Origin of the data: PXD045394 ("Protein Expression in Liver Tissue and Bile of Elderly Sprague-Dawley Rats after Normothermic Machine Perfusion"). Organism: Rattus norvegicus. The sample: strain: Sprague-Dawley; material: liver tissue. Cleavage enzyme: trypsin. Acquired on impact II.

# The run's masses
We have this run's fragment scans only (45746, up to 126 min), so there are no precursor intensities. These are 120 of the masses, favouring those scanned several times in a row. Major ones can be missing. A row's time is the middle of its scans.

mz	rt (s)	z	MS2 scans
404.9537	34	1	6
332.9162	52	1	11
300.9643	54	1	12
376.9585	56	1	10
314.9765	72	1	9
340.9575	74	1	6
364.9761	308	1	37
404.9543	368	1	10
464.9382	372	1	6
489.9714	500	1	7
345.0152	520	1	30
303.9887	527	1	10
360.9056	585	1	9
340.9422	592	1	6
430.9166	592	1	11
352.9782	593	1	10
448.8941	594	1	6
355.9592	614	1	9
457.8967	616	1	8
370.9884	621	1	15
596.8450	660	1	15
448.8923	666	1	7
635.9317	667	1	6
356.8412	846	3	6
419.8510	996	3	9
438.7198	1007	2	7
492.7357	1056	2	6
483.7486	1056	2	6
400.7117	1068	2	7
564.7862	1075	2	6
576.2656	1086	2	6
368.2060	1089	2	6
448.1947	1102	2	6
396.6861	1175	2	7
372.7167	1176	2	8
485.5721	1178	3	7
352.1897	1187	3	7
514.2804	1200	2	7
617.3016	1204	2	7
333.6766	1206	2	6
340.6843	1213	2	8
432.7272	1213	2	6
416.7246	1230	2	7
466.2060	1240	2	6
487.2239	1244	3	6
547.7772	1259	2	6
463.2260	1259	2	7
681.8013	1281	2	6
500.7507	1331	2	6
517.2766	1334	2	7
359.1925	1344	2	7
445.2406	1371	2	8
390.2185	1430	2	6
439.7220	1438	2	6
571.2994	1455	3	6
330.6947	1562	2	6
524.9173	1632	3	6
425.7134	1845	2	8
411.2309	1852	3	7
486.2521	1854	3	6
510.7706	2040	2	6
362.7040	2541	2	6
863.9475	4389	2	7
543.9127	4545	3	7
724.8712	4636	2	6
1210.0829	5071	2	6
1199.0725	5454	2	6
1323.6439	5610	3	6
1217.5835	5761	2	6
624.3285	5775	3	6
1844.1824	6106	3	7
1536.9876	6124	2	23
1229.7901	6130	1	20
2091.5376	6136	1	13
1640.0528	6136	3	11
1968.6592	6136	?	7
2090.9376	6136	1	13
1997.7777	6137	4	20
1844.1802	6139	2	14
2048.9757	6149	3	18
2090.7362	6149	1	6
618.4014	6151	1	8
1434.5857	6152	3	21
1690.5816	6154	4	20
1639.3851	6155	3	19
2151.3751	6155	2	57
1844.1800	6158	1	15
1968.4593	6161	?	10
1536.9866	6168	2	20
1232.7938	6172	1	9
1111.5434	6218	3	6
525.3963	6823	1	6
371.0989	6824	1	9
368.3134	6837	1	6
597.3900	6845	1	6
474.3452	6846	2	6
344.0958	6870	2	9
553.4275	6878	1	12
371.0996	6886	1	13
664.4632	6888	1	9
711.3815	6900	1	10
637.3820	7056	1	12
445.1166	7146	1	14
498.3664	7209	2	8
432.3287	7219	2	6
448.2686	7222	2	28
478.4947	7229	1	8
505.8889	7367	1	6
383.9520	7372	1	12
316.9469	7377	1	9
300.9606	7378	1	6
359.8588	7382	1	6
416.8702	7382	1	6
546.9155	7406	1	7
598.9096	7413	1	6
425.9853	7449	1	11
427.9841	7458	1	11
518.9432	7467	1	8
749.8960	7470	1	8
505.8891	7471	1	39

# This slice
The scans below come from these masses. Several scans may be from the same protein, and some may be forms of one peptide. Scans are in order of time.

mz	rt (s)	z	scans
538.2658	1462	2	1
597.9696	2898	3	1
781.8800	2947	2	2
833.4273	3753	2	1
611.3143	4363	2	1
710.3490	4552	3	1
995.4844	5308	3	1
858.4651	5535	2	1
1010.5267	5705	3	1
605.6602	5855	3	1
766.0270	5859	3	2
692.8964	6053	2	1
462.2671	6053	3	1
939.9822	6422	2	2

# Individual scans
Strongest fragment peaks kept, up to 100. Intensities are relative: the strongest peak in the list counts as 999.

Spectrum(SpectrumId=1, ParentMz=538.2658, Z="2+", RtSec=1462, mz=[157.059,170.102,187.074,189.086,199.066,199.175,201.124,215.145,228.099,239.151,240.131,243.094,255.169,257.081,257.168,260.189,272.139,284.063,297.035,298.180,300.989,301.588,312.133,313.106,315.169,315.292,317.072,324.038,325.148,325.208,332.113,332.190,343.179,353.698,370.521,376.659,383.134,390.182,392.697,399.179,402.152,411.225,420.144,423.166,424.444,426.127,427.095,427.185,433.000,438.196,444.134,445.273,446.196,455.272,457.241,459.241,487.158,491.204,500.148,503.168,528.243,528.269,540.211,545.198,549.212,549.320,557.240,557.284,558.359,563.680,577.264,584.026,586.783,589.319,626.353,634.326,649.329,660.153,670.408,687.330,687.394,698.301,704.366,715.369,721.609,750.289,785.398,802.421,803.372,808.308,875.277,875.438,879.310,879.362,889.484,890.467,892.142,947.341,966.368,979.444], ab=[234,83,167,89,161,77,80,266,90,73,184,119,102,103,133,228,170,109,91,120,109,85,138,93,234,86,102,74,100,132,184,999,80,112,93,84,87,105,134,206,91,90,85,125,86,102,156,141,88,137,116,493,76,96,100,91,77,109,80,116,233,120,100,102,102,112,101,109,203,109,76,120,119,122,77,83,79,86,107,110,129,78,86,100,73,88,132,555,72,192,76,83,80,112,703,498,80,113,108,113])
Suggested sequence: GESDELIGQK 0.99
From: Triosephosphate isomerase (Tpi1, P48500)
What each peak is: y3 +GQK at 332.190; y4 +I at 445.273; y5 +L at 558.359; y6 +E at 687.394; y7 +D at 802.421; b2 +GE at 187.074; y3-NH3 at 315.169; y7-NH3 at 785.398

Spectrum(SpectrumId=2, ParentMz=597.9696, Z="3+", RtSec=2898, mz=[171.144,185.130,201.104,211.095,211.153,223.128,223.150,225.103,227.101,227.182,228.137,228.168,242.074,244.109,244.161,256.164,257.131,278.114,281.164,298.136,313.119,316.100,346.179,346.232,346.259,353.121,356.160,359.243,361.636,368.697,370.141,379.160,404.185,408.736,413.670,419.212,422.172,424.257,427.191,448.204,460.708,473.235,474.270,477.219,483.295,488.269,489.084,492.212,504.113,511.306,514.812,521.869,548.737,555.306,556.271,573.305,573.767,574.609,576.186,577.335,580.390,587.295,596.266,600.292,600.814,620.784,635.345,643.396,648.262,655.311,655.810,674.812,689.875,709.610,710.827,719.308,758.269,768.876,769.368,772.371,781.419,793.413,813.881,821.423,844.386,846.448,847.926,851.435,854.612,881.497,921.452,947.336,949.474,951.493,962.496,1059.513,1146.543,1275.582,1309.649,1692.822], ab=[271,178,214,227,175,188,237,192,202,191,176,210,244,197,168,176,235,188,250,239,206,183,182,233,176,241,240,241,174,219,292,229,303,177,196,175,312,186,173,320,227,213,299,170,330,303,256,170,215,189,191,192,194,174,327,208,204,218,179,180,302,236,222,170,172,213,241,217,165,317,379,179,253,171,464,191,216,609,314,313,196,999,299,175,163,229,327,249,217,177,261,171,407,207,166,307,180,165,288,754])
Suggested sequence: VGVVQYSHEGTFEAIR 0.99
From: Collagen alpha-2(VI) chain (Col6a2, A6JKC0)
What each peak is: y3 +AIR at 359.243; y5 +FE at 635.345; y6++ +T at 368.697; y7 +G at 793.413; y9 +HE at 1059.513; y10 +S at 1146.543; y10++ at 573.767; y11++ +Y at 655.311; y13++ +VQ at 768.876; y15 +GV at 1692.822; b3 +VGV at 256.164; b5 +VQ at 483.295; y12-NH3++ at 710.827; a3 at 228.168; internal QYS at 379.160; y11++ iso1 at 655.810

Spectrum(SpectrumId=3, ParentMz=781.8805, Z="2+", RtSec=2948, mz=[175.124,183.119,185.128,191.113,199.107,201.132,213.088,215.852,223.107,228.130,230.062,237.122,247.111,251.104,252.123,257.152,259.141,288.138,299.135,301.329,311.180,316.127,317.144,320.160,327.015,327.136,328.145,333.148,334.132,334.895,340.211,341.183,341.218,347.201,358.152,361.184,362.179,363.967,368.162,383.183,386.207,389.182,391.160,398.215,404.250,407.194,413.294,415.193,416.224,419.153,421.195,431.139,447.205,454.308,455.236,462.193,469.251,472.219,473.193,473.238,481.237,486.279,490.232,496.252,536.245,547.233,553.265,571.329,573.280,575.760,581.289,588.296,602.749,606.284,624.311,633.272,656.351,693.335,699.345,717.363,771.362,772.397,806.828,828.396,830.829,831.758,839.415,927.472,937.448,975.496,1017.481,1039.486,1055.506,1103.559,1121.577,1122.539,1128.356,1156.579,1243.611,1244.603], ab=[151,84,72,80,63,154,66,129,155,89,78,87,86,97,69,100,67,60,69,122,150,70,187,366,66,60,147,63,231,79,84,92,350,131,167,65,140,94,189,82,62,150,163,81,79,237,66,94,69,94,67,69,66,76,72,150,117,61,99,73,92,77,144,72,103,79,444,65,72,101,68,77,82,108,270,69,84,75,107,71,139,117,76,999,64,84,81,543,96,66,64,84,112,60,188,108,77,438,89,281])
Suggested sequence: GVYSTQVGFAGGYTR 0.99
From: Mitochondrial peptide methionine sulfoxide reductase (Msra, Q923M1)
What each peak is: y4 at 496.252; y6 +AG at 624.311; y8 +GF at 828.396; y9 +V at 927.472; y11 +TQ at 1156.579; y12 +S at 1243.611; b3 +GVY at 320.160; b4 +S at 407.194; y2-NH3 at 259.141; y5-NH3 at 536.245; y9-H2O++ at 455.236; b4-H2O at 389.182; b5-H2O at 490.232; b7-H2O at 717.363; internal STQ-H2O at 299.135; internal STQ at 317.144; internal TQVG at 386.207

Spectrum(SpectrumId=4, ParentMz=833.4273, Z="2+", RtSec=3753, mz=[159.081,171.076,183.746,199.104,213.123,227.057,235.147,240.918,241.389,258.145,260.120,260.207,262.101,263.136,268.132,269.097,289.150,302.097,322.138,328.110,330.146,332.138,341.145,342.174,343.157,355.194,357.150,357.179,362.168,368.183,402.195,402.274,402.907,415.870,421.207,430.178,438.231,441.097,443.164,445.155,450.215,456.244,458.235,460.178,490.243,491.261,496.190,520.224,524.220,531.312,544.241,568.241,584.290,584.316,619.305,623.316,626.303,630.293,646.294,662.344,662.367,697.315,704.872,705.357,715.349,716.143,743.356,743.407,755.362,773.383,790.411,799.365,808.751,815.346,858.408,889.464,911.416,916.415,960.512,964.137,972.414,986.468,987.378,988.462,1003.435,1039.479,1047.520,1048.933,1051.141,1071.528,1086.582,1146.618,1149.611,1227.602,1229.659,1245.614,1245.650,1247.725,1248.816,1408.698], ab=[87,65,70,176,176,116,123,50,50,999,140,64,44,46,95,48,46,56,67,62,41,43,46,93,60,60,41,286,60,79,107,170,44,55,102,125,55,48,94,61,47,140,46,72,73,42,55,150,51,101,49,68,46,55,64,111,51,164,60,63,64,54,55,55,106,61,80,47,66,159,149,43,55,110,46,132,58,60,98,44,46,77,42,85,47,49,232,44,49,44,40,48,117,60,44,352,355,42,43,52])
Suggested sequence: SAVYPTSAVQMEAALK 0.99
From: Mitochondrial peptide methionine sulfoxide reductase (Msra, Q923M1)
What each peak is: y4 at 402.274; y5 +E at 531.312; y6 +M at 662.344; y7 +Q at 790.411; y8 +V at 889.464; y9 +A at 960.512; y12 +PTS at 1245.650; y13 +Y at 1408.698; y13++ at 704.872; b3 +SAV at 258.145; b4 +Y at 421.207; b6 +PT at 619.305; y7-NH3 at 773.383; internal PTSA at 357.179; internal YPT at 362.168; internal PTSAV at 456.244

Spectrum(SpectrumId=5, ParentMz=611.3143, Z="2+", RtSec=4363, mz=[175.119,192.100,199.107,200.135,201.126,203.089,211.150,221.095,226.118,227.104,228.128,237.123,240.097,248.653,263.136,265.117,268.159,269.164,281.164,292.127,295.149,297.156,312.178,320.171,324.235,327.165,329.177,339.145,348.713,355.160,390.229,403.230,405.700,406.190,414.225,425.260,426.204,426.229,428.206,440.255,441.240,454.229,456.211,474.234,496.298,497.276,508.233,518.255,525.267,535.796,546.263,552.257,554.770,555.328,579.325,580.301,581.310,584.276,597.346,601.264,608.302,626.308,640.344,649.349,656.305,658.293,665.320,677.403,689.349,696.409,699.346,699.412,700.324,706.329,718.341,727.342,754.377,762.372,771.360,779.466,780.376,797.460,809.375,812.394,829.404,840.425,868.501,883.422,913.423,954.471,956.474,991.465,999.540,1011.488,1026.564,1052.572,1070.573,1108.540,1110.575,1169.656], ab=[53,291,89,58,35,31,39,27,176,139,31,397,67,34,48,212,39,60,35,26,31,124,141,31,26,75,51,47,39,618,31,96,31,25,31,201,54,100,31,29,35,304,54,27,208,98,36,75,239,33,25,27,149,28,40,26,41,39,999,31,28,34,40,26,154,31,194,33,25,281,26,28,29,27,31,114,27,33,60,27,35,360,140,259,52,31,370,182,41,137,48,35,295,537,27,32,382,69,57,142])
Suggested sequence: IPGAAFFDIDR 0.99
From: 3-mercaptopyruvate sulfurtransferase (Mpst, P97532)
What each peak is: y1 +R at 175.119; y3 +ID at 403.230; y4 +D at 518.255; y5 +F at 665.320; y6 +F at 812.394; y7 +A at 883.422; y8 +A at 954.471; y9 +G at 1011.488; y10 +P at 1108.540; y10++ at 554.770; y10-NH3++ at 546.263

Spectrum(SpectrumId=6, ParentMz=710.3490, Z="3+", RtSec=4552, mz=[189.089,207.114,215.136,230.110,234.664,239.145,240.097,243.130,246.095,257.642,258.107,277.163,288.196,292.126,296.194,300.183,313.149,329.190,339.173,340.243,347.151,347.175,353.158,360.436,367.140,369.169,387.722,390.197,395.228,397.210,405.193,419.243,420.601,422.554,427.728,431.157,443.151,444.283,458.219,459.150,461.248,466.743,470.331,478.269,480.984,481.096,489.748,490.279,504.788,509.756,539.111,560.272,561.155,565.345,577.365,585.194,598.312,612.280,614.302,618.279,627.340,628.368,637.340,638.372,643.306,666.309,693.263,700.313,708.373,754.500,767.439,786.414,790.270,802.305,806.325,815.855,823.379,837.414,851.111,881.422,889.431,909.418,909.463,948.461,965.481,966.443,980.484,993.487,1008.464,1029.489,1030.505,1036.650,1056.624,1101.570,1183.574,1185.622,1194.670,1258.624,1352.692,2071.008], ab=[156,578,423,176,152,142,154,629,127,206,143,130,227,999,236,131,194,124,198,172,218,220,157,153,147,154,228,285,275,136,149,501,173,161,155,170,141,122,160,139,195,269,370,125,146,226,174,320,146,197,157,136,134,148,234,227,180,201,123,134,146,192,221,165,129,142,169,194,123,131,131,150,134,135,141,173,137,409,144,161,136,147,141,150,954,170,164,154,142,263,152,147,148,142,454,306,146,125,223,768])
Suggested sequence: no peptide assigned

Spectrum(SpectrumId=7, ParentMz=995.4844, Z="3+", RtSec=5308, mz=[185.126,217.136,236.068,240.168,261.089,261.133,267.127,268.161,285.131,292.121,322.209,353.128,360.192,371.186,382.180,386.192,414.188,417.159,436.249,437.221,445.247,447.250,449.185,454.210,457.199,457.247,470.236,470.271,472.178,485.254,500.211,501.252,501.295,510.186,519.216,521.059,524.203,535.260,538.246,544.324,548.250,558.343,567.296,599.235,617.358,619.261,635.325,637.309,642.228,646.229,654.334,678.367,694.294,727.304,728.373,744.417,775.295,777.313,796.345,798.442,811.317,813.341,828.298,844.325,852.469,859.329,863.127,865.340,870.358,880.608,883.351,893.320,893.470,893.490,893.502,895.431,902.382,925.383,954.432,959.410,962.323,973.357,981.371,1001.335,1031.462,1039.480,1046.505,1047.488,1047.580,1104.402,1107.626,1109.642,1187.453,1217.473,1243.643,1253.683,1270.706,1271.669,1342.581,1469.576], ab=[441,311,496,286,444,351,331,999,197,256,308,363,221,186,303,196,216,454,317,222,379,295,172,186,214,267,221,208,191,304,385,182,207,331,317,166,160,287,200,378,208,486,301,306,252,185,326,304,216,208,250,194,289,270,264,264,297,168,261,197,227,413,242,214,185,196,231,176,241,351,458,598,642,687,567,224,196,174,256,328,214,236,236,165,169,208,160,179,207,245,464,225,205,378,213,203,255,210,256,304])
Suggested sequence: GPLMVNSNYYAMEMLYITPTHIQAAR 0.60; or another sequence or form 0.40
From: Carnitine O-palmitoyltransferase 1, liver isoform (Cpt1a, P32198), if the peptide is right
What each peak is: y4 at 445.247; y5 +I at 558.343; y8 +PTH at 893.490; y8++ at 447.250; y10 +IT at 1107.626; y11 +Y at 1270.706; b3 +GPL at 268.161; y6-NH3 at 678.367; y11-NH3 at 1253.683; a3 at 240.168

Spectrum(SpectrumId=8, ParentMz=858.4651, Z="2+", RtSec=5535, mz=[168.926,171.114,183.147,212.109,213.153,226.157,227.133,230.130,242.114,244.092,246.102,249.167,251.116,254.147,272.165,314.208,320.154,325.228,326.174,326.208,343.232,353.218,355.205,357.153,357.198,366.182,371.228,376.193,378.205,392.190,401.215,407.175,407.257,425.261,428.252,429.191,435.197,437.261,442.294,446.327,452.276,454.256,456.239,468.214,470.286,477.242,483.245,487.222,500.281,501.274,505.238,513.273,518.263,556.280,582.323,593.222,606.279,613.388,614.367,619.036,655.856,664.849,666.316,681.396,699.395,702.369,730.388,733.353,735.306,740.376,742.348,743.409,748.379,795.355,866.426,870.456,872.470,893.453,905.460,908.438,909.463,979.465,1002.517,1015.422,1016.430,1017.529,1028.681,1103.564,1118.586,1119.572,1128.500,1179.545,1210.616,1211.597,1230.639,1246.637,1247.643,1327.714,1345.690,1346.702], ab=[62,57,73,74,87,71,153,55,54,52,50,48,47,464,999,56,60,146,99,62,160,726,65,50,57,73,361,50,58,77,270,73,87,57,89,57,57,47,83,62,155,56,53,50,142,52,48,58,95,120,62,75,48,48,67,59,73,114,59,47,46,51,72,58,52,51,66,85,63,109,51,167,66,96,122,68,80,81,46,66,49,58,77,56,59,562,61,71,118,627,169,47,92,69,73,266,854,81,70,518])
Suggested sequence: GLTVVQTFQELVEPR 0.99
From: Farnesyl pyrophosphate synthase (Fdps, P05369)
What each peak is: y3 +EPR at 401.215; y4 +V at 500.281; y7 +QEL at 870.456; y8 +F at 1017.529; y9 +T at 1118.586; y10 +Q at 1246.637; y11 +V at 1345.690; b2 +GL at 171.114; b3 +T at 272.165; b4 +V at 371.228; b7 +VQT at 699.395; b10 +FQE at 1103.564; y11-H2O at 1327.714; y11-NH3++ at 664.849; b3-H2O at 254.147; b4-H2O at 353.218; b7-H2O at 681.396; a4 at 343.232; internal LTV at 314.208; internal TVVQ at 428.252; internal QTFQ at 505.238; internal FQEL at 518.263

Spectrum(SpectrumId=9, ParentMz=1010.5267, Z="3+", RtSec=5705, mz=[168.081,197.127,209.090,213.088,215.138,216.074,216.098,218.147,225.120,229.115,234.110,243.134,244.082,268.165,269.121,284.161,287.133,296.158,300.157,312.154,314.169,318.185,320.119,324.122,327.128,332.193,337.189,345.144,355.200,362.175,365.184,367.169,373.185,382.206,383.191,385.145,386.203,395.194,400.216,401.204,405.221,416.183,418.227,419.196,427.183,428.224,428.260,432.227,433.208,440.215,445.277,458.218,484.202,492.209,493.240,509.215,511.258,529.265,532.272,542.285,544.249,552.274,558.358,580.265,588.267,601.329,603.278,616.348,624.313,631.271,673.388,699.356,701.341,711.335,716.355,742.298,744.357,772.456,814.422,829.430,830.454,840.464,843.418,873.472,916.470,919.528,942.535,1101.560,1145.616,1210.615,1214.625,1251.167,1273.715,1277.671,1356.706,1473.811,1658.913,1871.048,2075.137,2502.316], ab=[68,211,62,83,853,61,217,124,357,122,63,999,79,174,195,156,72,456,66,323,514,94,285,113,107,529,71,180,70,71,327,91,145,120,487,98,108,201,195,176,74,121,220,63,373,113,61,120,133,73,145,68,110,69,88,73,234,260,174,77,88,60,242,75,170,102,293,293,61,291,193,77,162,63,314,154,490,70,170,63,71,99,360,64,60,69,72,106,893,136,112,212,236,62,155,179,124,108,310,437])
Suggested sequence: ELASQPDVDGFLVGGASLKPEFVDIINAK 0.99
From: Triosephosphate isomerase (Tpi1, P48500)
What each peak is: y2 +AK at 218.147; y3 +N at 332.193; y4 +I at 445.277; y5 +I at 558.358; y6 +D at 673.388; y7 +V at 772.456; y8 +F at 919.528; y10 +PE at 1145.616; y11 +K at 1273.715; y13 +SL at 1473.811; y16 +GGA at 1658.913; y18 +LV at 1871.048; y20 +GF at 2075.137; y24++ at 1251.167; b2 +EL at 243.134; b3 +A at 314.169; b4 +S at 401.204; b5 +Q at 529.265; b2-H2O at 225.120; b3-H2O at 296.158; b4-H2O at 383.191; b5-H2O at 511.258; a2 at 215.138; internal PD at 213.088; internal SQ at 216.098; internal ASQ at 287.133; internal PDV at 312.154; internal KPE-H2O at 337.189; internal KPE at 355.200; internal LASQ at 400.216; internal PDVD at 427.183; internal DGFL at 433.208; internal QPDV at 440.215; internal PDVDG at 484.202; internal PEFVD at 588.267; internal PDVDGF at 631.271

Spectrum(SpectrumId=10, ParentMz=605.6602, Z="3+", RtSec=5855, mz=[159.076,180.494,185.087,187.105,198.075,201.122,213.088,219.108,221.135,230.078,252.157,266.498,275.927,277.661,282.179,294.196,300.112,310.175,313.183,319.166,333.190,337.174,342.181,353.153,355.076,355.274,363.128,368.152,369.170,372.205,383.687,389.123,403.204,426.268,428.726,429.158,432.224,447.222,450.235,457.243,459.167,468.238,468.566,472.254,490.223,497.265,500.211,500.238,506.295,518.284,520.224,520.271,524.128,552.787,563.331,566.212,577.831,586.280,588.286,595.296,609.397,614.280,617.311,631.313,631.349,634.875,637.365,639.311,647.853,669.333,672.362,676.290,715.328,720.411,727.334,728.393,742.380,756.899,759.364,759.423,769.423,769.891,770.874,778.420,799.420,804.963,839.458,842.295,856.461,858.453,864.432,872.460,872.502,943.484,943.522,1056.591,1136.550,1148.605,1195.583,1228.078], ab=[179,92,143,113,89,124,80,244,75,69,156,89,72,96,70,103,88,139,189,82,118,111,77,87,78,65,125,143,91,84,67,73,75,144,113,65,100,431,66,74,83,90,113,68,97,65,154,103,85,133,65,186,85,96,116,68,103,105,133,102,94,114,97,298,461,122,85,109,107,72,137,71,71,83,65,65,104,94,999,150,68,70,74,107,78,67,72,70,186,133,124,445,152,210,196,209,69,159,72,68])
Suggested sequence: SPDAFIQLALQLAHYK 0.60; or another sequence or form 0.40
From: Carnitine O-palmitoyltransferase 1, liver isoform (Cpt1a, P32198), if the peptide is right
What each peak is: y2 +YK at 310.175; y5 +LAH at 631.349; y6 +Q at 759.423; y7 +L at 872.502; y8 +A at 943.522; b6 at 631.313; b7 +Q at 759.364; b8 +L at 872.460; b9 +A at 943.484; b10 +L at 1056.591; y6-NH3 at 742.380; b5-H2O at 500.211; internal IQLA at 426.268; internal DAFI at 447.222

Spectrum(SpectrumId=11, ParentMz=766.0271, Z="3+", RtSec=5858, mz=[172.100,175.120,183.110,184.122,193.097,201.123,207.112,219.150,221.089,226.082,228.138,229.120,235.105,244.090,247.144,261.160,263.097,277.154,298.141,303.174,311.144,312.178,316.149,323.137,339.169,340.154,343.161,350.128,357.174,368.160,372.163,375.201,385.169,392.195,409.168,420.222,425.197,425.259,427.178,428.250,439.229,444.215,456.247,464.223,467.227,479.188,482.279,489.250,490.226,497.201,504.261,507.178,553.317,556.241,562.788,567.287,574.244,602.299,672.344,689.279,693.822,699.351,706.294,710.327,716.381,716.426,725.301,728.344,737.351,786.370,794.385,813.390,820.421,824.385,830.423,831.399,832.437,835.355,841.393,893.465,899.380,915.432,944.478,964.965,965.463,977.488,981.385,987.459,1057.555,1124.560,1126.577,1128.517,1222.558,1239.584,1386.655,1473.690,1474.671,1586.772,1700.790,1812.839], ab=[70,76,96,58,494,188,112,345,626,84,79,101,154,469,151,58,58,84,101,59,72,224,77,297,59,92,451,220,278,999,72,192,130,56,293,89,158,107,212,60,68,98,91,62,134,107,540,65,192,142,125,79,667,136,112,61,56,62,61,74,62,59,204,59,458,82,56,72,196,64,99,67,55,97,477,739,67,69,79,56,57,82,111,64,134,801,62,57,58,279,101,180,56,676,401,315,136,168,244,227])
Suggested sequence: GYFVQDISFDFFNYAGLHR 0.99
From: Beta-glucuronidase (Gusb, P06760)
What each peak is: y1 +R at 175.120; y2 +H at 312.178; y3 +L at 425.259; y4 +G at 482.279; y5 +A at 553.317; y6 +Y at 716.381; y7 +N at 830.423; y8 +F at 977.488; y8++ at 489.250; y9 +F at 1124.560; y9++ at 562.788; y10 +D at 1239.584; y11 +F at 1386.655; y11++ at 693.822; y12 +S at 1473.690; y12++ at 737.351; y13 +I at 1586.772; y15++ +QD at 915.432; y16++ +V at 964.965; b2 +GY at 221.089; b3 +F at 368.160; b4 +V at 467.227; y6-NH3 at 699.351; y7-NH3 at 813.390; y10-NH3 at 1222.558; y12-H2O++ at 728.344; y15-NH3 at 1812.839; a2 at 193.097; a4 at 439.229; internal IS at 201.123; internal SF-CO at 207.112; internal FV-CO at 219.150; internal SF at 235.105; internal QD at 244.090; internal FV at 247.144; internal DIS-H2O at 298.141; internal DIS at 316.149; internal VQD at 343.161; internal QDI at 357.174; internal FVQ at 375.201; internal VQDI at 456.247; internal FVQD at 490.226; internal SFDF at 497.201; y16++ iso1 at 965.463

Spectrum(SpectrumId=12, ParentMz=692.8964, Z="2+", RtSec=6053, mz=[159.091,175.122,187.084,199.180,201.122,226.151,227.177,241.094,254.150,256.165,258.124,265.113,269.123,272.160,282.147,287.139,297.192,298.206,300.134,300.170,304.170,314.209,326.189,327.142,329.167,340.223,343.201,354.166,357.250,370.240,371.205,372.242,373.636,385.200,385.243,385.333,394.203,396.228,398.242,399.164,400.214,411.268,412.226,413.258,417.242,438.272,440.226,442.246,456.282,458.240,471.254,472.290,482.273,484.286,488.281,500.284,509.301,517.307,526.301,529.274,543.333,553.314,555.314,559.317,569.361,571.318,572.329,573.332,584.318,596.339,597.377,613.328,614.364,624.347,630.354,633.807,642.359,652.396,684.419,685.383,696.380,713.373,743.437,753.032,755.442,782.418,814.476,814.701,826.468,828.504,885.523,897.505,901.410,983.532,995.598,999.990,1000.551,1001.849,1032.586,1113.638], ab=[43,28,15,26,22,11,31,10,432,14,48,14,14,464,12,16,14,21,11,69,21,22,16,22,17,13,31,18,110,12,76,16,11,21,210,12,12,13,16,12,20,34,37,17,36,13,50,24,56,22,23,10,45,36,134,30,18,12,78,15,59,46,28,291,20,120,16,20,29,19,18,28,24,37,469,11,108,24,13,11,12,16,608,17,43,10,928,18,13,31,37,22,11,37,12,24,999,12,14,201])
Suggested sequence: ASLLWALAAALER 0.99
From: Aldehyde dehydrogenase family 16 member A1 (Aldh16a1, Q3T1L0)
What each peak is: y3 +LER at 417.242; y4 +A at 488.281; y5 +A at 559.317; y6 +A at 630.354; y7 +L at 743.437; y8 +A at 814.476; y9 +W at 1000.551; y10 +L at 1113.638; b3 +ASL at 272.160; b4 +L at 385.243; b5 +W at 571.318; b6 +A at 642.359; b7 +L at 755.442; y3-NH3 at 400.214; y4-NH3 at 471.254; y6-NH3 at 613.328; y9-NH3 at 983.532; b3-H2O at 254.150; b5-H2O at 553.314; b6-H2O at 624.347; a4 at 357.250; a6 at 614.364; internal SL at 201.122; internal ALA at 256.165; internal WA at 258.124; internal LW at 300.170; internal LWA at 371.205; internal WALA at 442.246; internal SLLW at 500.284; Imm-W at 159.091

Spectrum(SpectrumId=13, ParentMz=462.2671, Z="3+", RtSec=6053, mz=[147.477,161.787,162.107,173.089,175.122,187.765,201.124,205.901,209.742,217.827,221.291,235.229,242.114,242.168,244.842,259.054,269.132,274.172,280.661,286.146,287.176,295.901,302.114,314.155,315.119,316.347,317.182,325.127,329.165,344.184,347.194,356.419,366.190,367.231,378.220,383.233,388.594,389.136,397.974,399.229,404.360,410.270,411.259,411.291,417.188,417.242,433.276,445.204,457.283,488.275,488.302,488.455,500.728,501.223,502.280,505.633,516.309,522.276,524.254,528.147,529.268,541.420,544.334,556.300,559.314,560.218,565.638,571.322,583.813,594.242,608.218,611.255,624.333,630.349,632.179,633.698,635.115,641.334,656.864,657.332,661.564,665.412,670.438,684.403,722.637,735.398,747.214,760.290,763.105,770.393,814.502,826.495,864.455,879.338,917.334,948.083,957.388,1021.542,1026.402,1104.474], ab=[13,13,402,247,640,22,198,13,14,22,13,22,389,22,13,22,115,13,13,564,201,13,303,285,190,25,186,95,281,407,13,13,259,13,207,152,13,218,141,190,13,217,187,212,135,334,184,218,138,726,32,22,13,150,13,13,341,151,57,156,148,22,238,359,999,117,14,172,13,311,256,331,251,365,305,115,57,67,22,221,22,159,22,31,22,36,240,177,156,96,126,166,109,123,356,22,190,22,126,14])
The same neutral mass as scan 12, at another charge and at about the same time. Shared peaks include scan 12's b5, y3, y4, y5 and y6.
Suggested sequence: ASLLWALAAALER 0.95
From: Aldehyde dehydrogenase family 16 member A1 (Aldh16a1, Q3T1L0)
What each peak is: y1 +R at 175.122; y3 +LE at 417.242; y4 +A at 488.275; y5 +A at 559.314; y6 +A at 630.349; b5 at 571.322; b8 +ALA at 826.495; y2-H2O at 286.146; y3-H2O at 399.229; b4-H2O at 367.231; b6-H2O at 624.333

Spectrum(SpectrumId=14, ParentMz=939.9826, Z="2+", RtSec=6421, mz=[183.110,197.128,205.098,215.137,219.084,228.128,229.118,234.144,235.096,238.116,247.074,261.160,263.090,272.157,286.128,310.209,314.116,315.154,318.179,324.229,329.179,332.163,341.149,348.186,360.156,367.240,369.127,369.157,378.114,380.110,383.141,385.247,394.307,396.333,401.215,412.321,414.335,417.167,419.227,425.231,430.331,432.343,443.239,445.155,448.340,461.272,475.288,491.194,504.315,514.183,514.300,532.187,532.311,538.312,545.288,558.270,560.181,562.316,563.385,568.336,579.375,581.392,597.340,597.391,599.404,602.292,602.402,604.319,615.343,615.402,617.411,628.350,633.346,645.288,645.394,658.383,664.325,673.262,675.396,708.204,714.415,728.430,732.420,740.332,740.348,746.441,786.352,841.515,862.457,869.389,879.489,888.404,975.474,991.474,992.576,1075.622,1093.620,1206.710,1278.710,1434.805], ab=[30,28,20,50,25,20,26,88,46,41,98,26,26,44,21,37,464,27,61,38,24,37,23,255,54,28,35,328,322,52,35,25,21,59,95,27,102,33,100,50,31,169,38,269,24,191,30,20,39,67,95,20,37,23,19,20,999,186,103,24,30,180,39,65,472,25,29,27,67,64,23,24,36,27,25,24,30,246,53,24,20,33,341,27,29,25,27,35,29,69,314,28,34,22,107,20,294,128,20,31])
Suggested sequence: [-17.0265]-QAMMDIITLFGLTINSK 0.99
From: Carnitine O-palmitoyltransferase 1, liver isoform (Cpt1a, P32198)
What each peak is: y2 +SK at 234.144; y3 +N at 348.186; y4 +I at 461.272; y5 +T at 562.316; y6 +L at 675.396; y7 +G at 732.420; y8 +F at 879.489; y9 +L at 992.576; y10 +T at 1093.620; y11 +I at 1206.710; y13 +DI at 1434.805; b3 +[-17.0265]-QAM at 314.116; b4 +M at 445.155; b5 +D at 560.181; b6 +I at 673.262; b7 +I at 786.352; y5-NH3 at 545.288; y7-H2O at 714.415; y8-NH3 at 862.457; y10-H2O at 1075.622; y10-H2O++ at 538.312; b8-H2O at 869.389; a5 at 532.187; internal IT-H2O at 197.128; internal FG at 205.098; internal IT at 215.137; internal DI at 229.118; internal MD at 247.074; internal LF at 261.160; internal MM at 263.090; internal GLT at 272.157; internal LFG at 318.179; internal TIN at 329.179; internal MDI at 360.156; internal MMD at 378.114; internal TLFG at 419.227; internal ITLF at 475.288; internal MMDI at 491.194

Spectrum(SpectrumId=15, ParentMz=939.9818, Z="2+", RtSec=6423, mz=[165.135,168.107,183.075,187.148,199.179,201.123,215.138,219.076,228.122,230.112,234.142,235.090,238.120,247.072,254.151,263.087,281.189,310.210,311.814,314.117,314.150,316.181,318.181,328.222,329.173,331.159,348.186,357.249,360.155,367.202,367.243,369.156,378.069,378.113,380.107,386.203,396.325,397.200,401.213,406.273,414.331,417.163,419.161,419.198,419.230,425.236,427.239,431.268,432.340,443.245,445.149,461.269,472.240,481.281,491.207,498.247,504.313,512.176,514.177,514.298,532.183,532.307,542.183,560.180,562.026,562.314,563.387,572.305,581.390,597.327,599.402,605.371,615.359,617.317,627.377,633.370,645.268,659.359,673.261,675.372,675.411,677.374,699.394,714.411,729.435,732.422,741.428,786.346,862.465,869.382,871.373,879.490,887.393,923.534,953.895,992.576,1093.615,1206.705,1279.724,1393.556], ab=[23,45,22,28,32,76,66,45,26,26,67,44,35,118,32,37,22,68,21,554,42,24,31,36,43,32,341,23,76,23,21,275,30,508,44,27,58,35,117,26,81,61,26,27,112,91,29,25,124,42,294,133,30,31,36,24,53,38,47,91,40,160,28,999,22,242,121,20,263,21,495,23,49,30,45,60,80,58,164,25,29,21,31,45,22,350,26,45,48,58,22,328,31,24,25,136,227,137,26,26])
Same precursor as scan 14 and at about the same time. Shared peaks include scan 14's y4, y5, y6, y7, y8, y9, y10 and y11.
Suggested sequence: [-17.0265]-QAMMDIITLFGLTINSK 0.99
From: Carnitine O-palmitoyltransferase 1, liver isoform (Cpt1a, P32198)
What each peak is: y2 +SK at 234.142; y3 +N at 348.186; y4 +I at 461.269; y5 +T at 562.314; y6 +L at 675.411; y7 +G at 732.422; y8 +F at 879.490; y9 +L at 992.576; y10 +T at 1093.615; y11 +I at 1206.705; b2 +[-17.0265]-QA at 183.075; b3 +M at 314.117; b4 +M at 445.149; b5 +D at 560.180; b6 +I at 673.261; b7 +I at 786.346; b8 +T at 887.393; y3-NH3 at 331.159; y7-H2O at 714.411; y8-NH3 at 862.465; b8-H2O at 869.382; a5 at 532.183; a6 at 645.268; internal IT at 215.138; internal MM-CO at 235.090; internal MD at 247.072; internal MM at 263.087; internal IIT-H2O at 310.210; internal LFG at 318.181; internal IIT at 328.222; internal MDI at 360.155; internal MMD at 378.113; internal DIIT at 443.245

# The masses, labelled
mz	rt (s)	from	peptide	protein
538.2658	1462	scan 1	GESDELIGQK	Tpi1
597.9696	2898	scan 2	VGVVQYSHEGTFEAIR	Col6a2
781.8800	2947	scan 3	GVYSTQVGFAGGYTR	Msra
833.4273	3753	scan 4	SAVYPTSAVQMEAALK	Msra
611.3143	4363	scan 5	IPGAAFFDIDR	Mpst
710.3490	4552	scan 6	unlabelled	-
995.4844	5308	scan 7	GPLMVNSNYYAMEMLYITPTHIQAAR (uncertain)	Cpt1a, if the peptide is right
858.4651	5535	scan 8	GLTVVQTFQELVEPR	Fdps
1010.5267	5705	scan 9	ELASQPDVDGFLVGGASLKPEFVDIINAK	Tpi1
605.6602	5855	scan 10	SPDAFIQLALQLAHYK (uncertain)	Cpt1a, if the peptide is right
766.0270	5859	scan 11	GYFVQDISFDFFNYAGLHR	Gusb
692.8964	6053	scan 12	ASLLWALAAALER	Aldh16a1
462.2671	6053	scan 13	ASLLWALAAALER	Aldh16a1
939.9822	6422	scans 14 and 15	[-17.0265]-QAMMDIITLFGLTINSK	Cpt1a

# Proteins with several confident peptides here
- Scans 1 and 9: 2 peptides of Triosephosphate isomerase (Tpi1, P48500). These scans cover residues 104-113 and 220-248 of its 249 residues.
- Scans 3 and 4: 2 peptides of Mitochondrial peptide methionine sulfoxide reductase (Msra, Q923M1). These scans cover residues 85-99 and 157-172 of its 233 residues.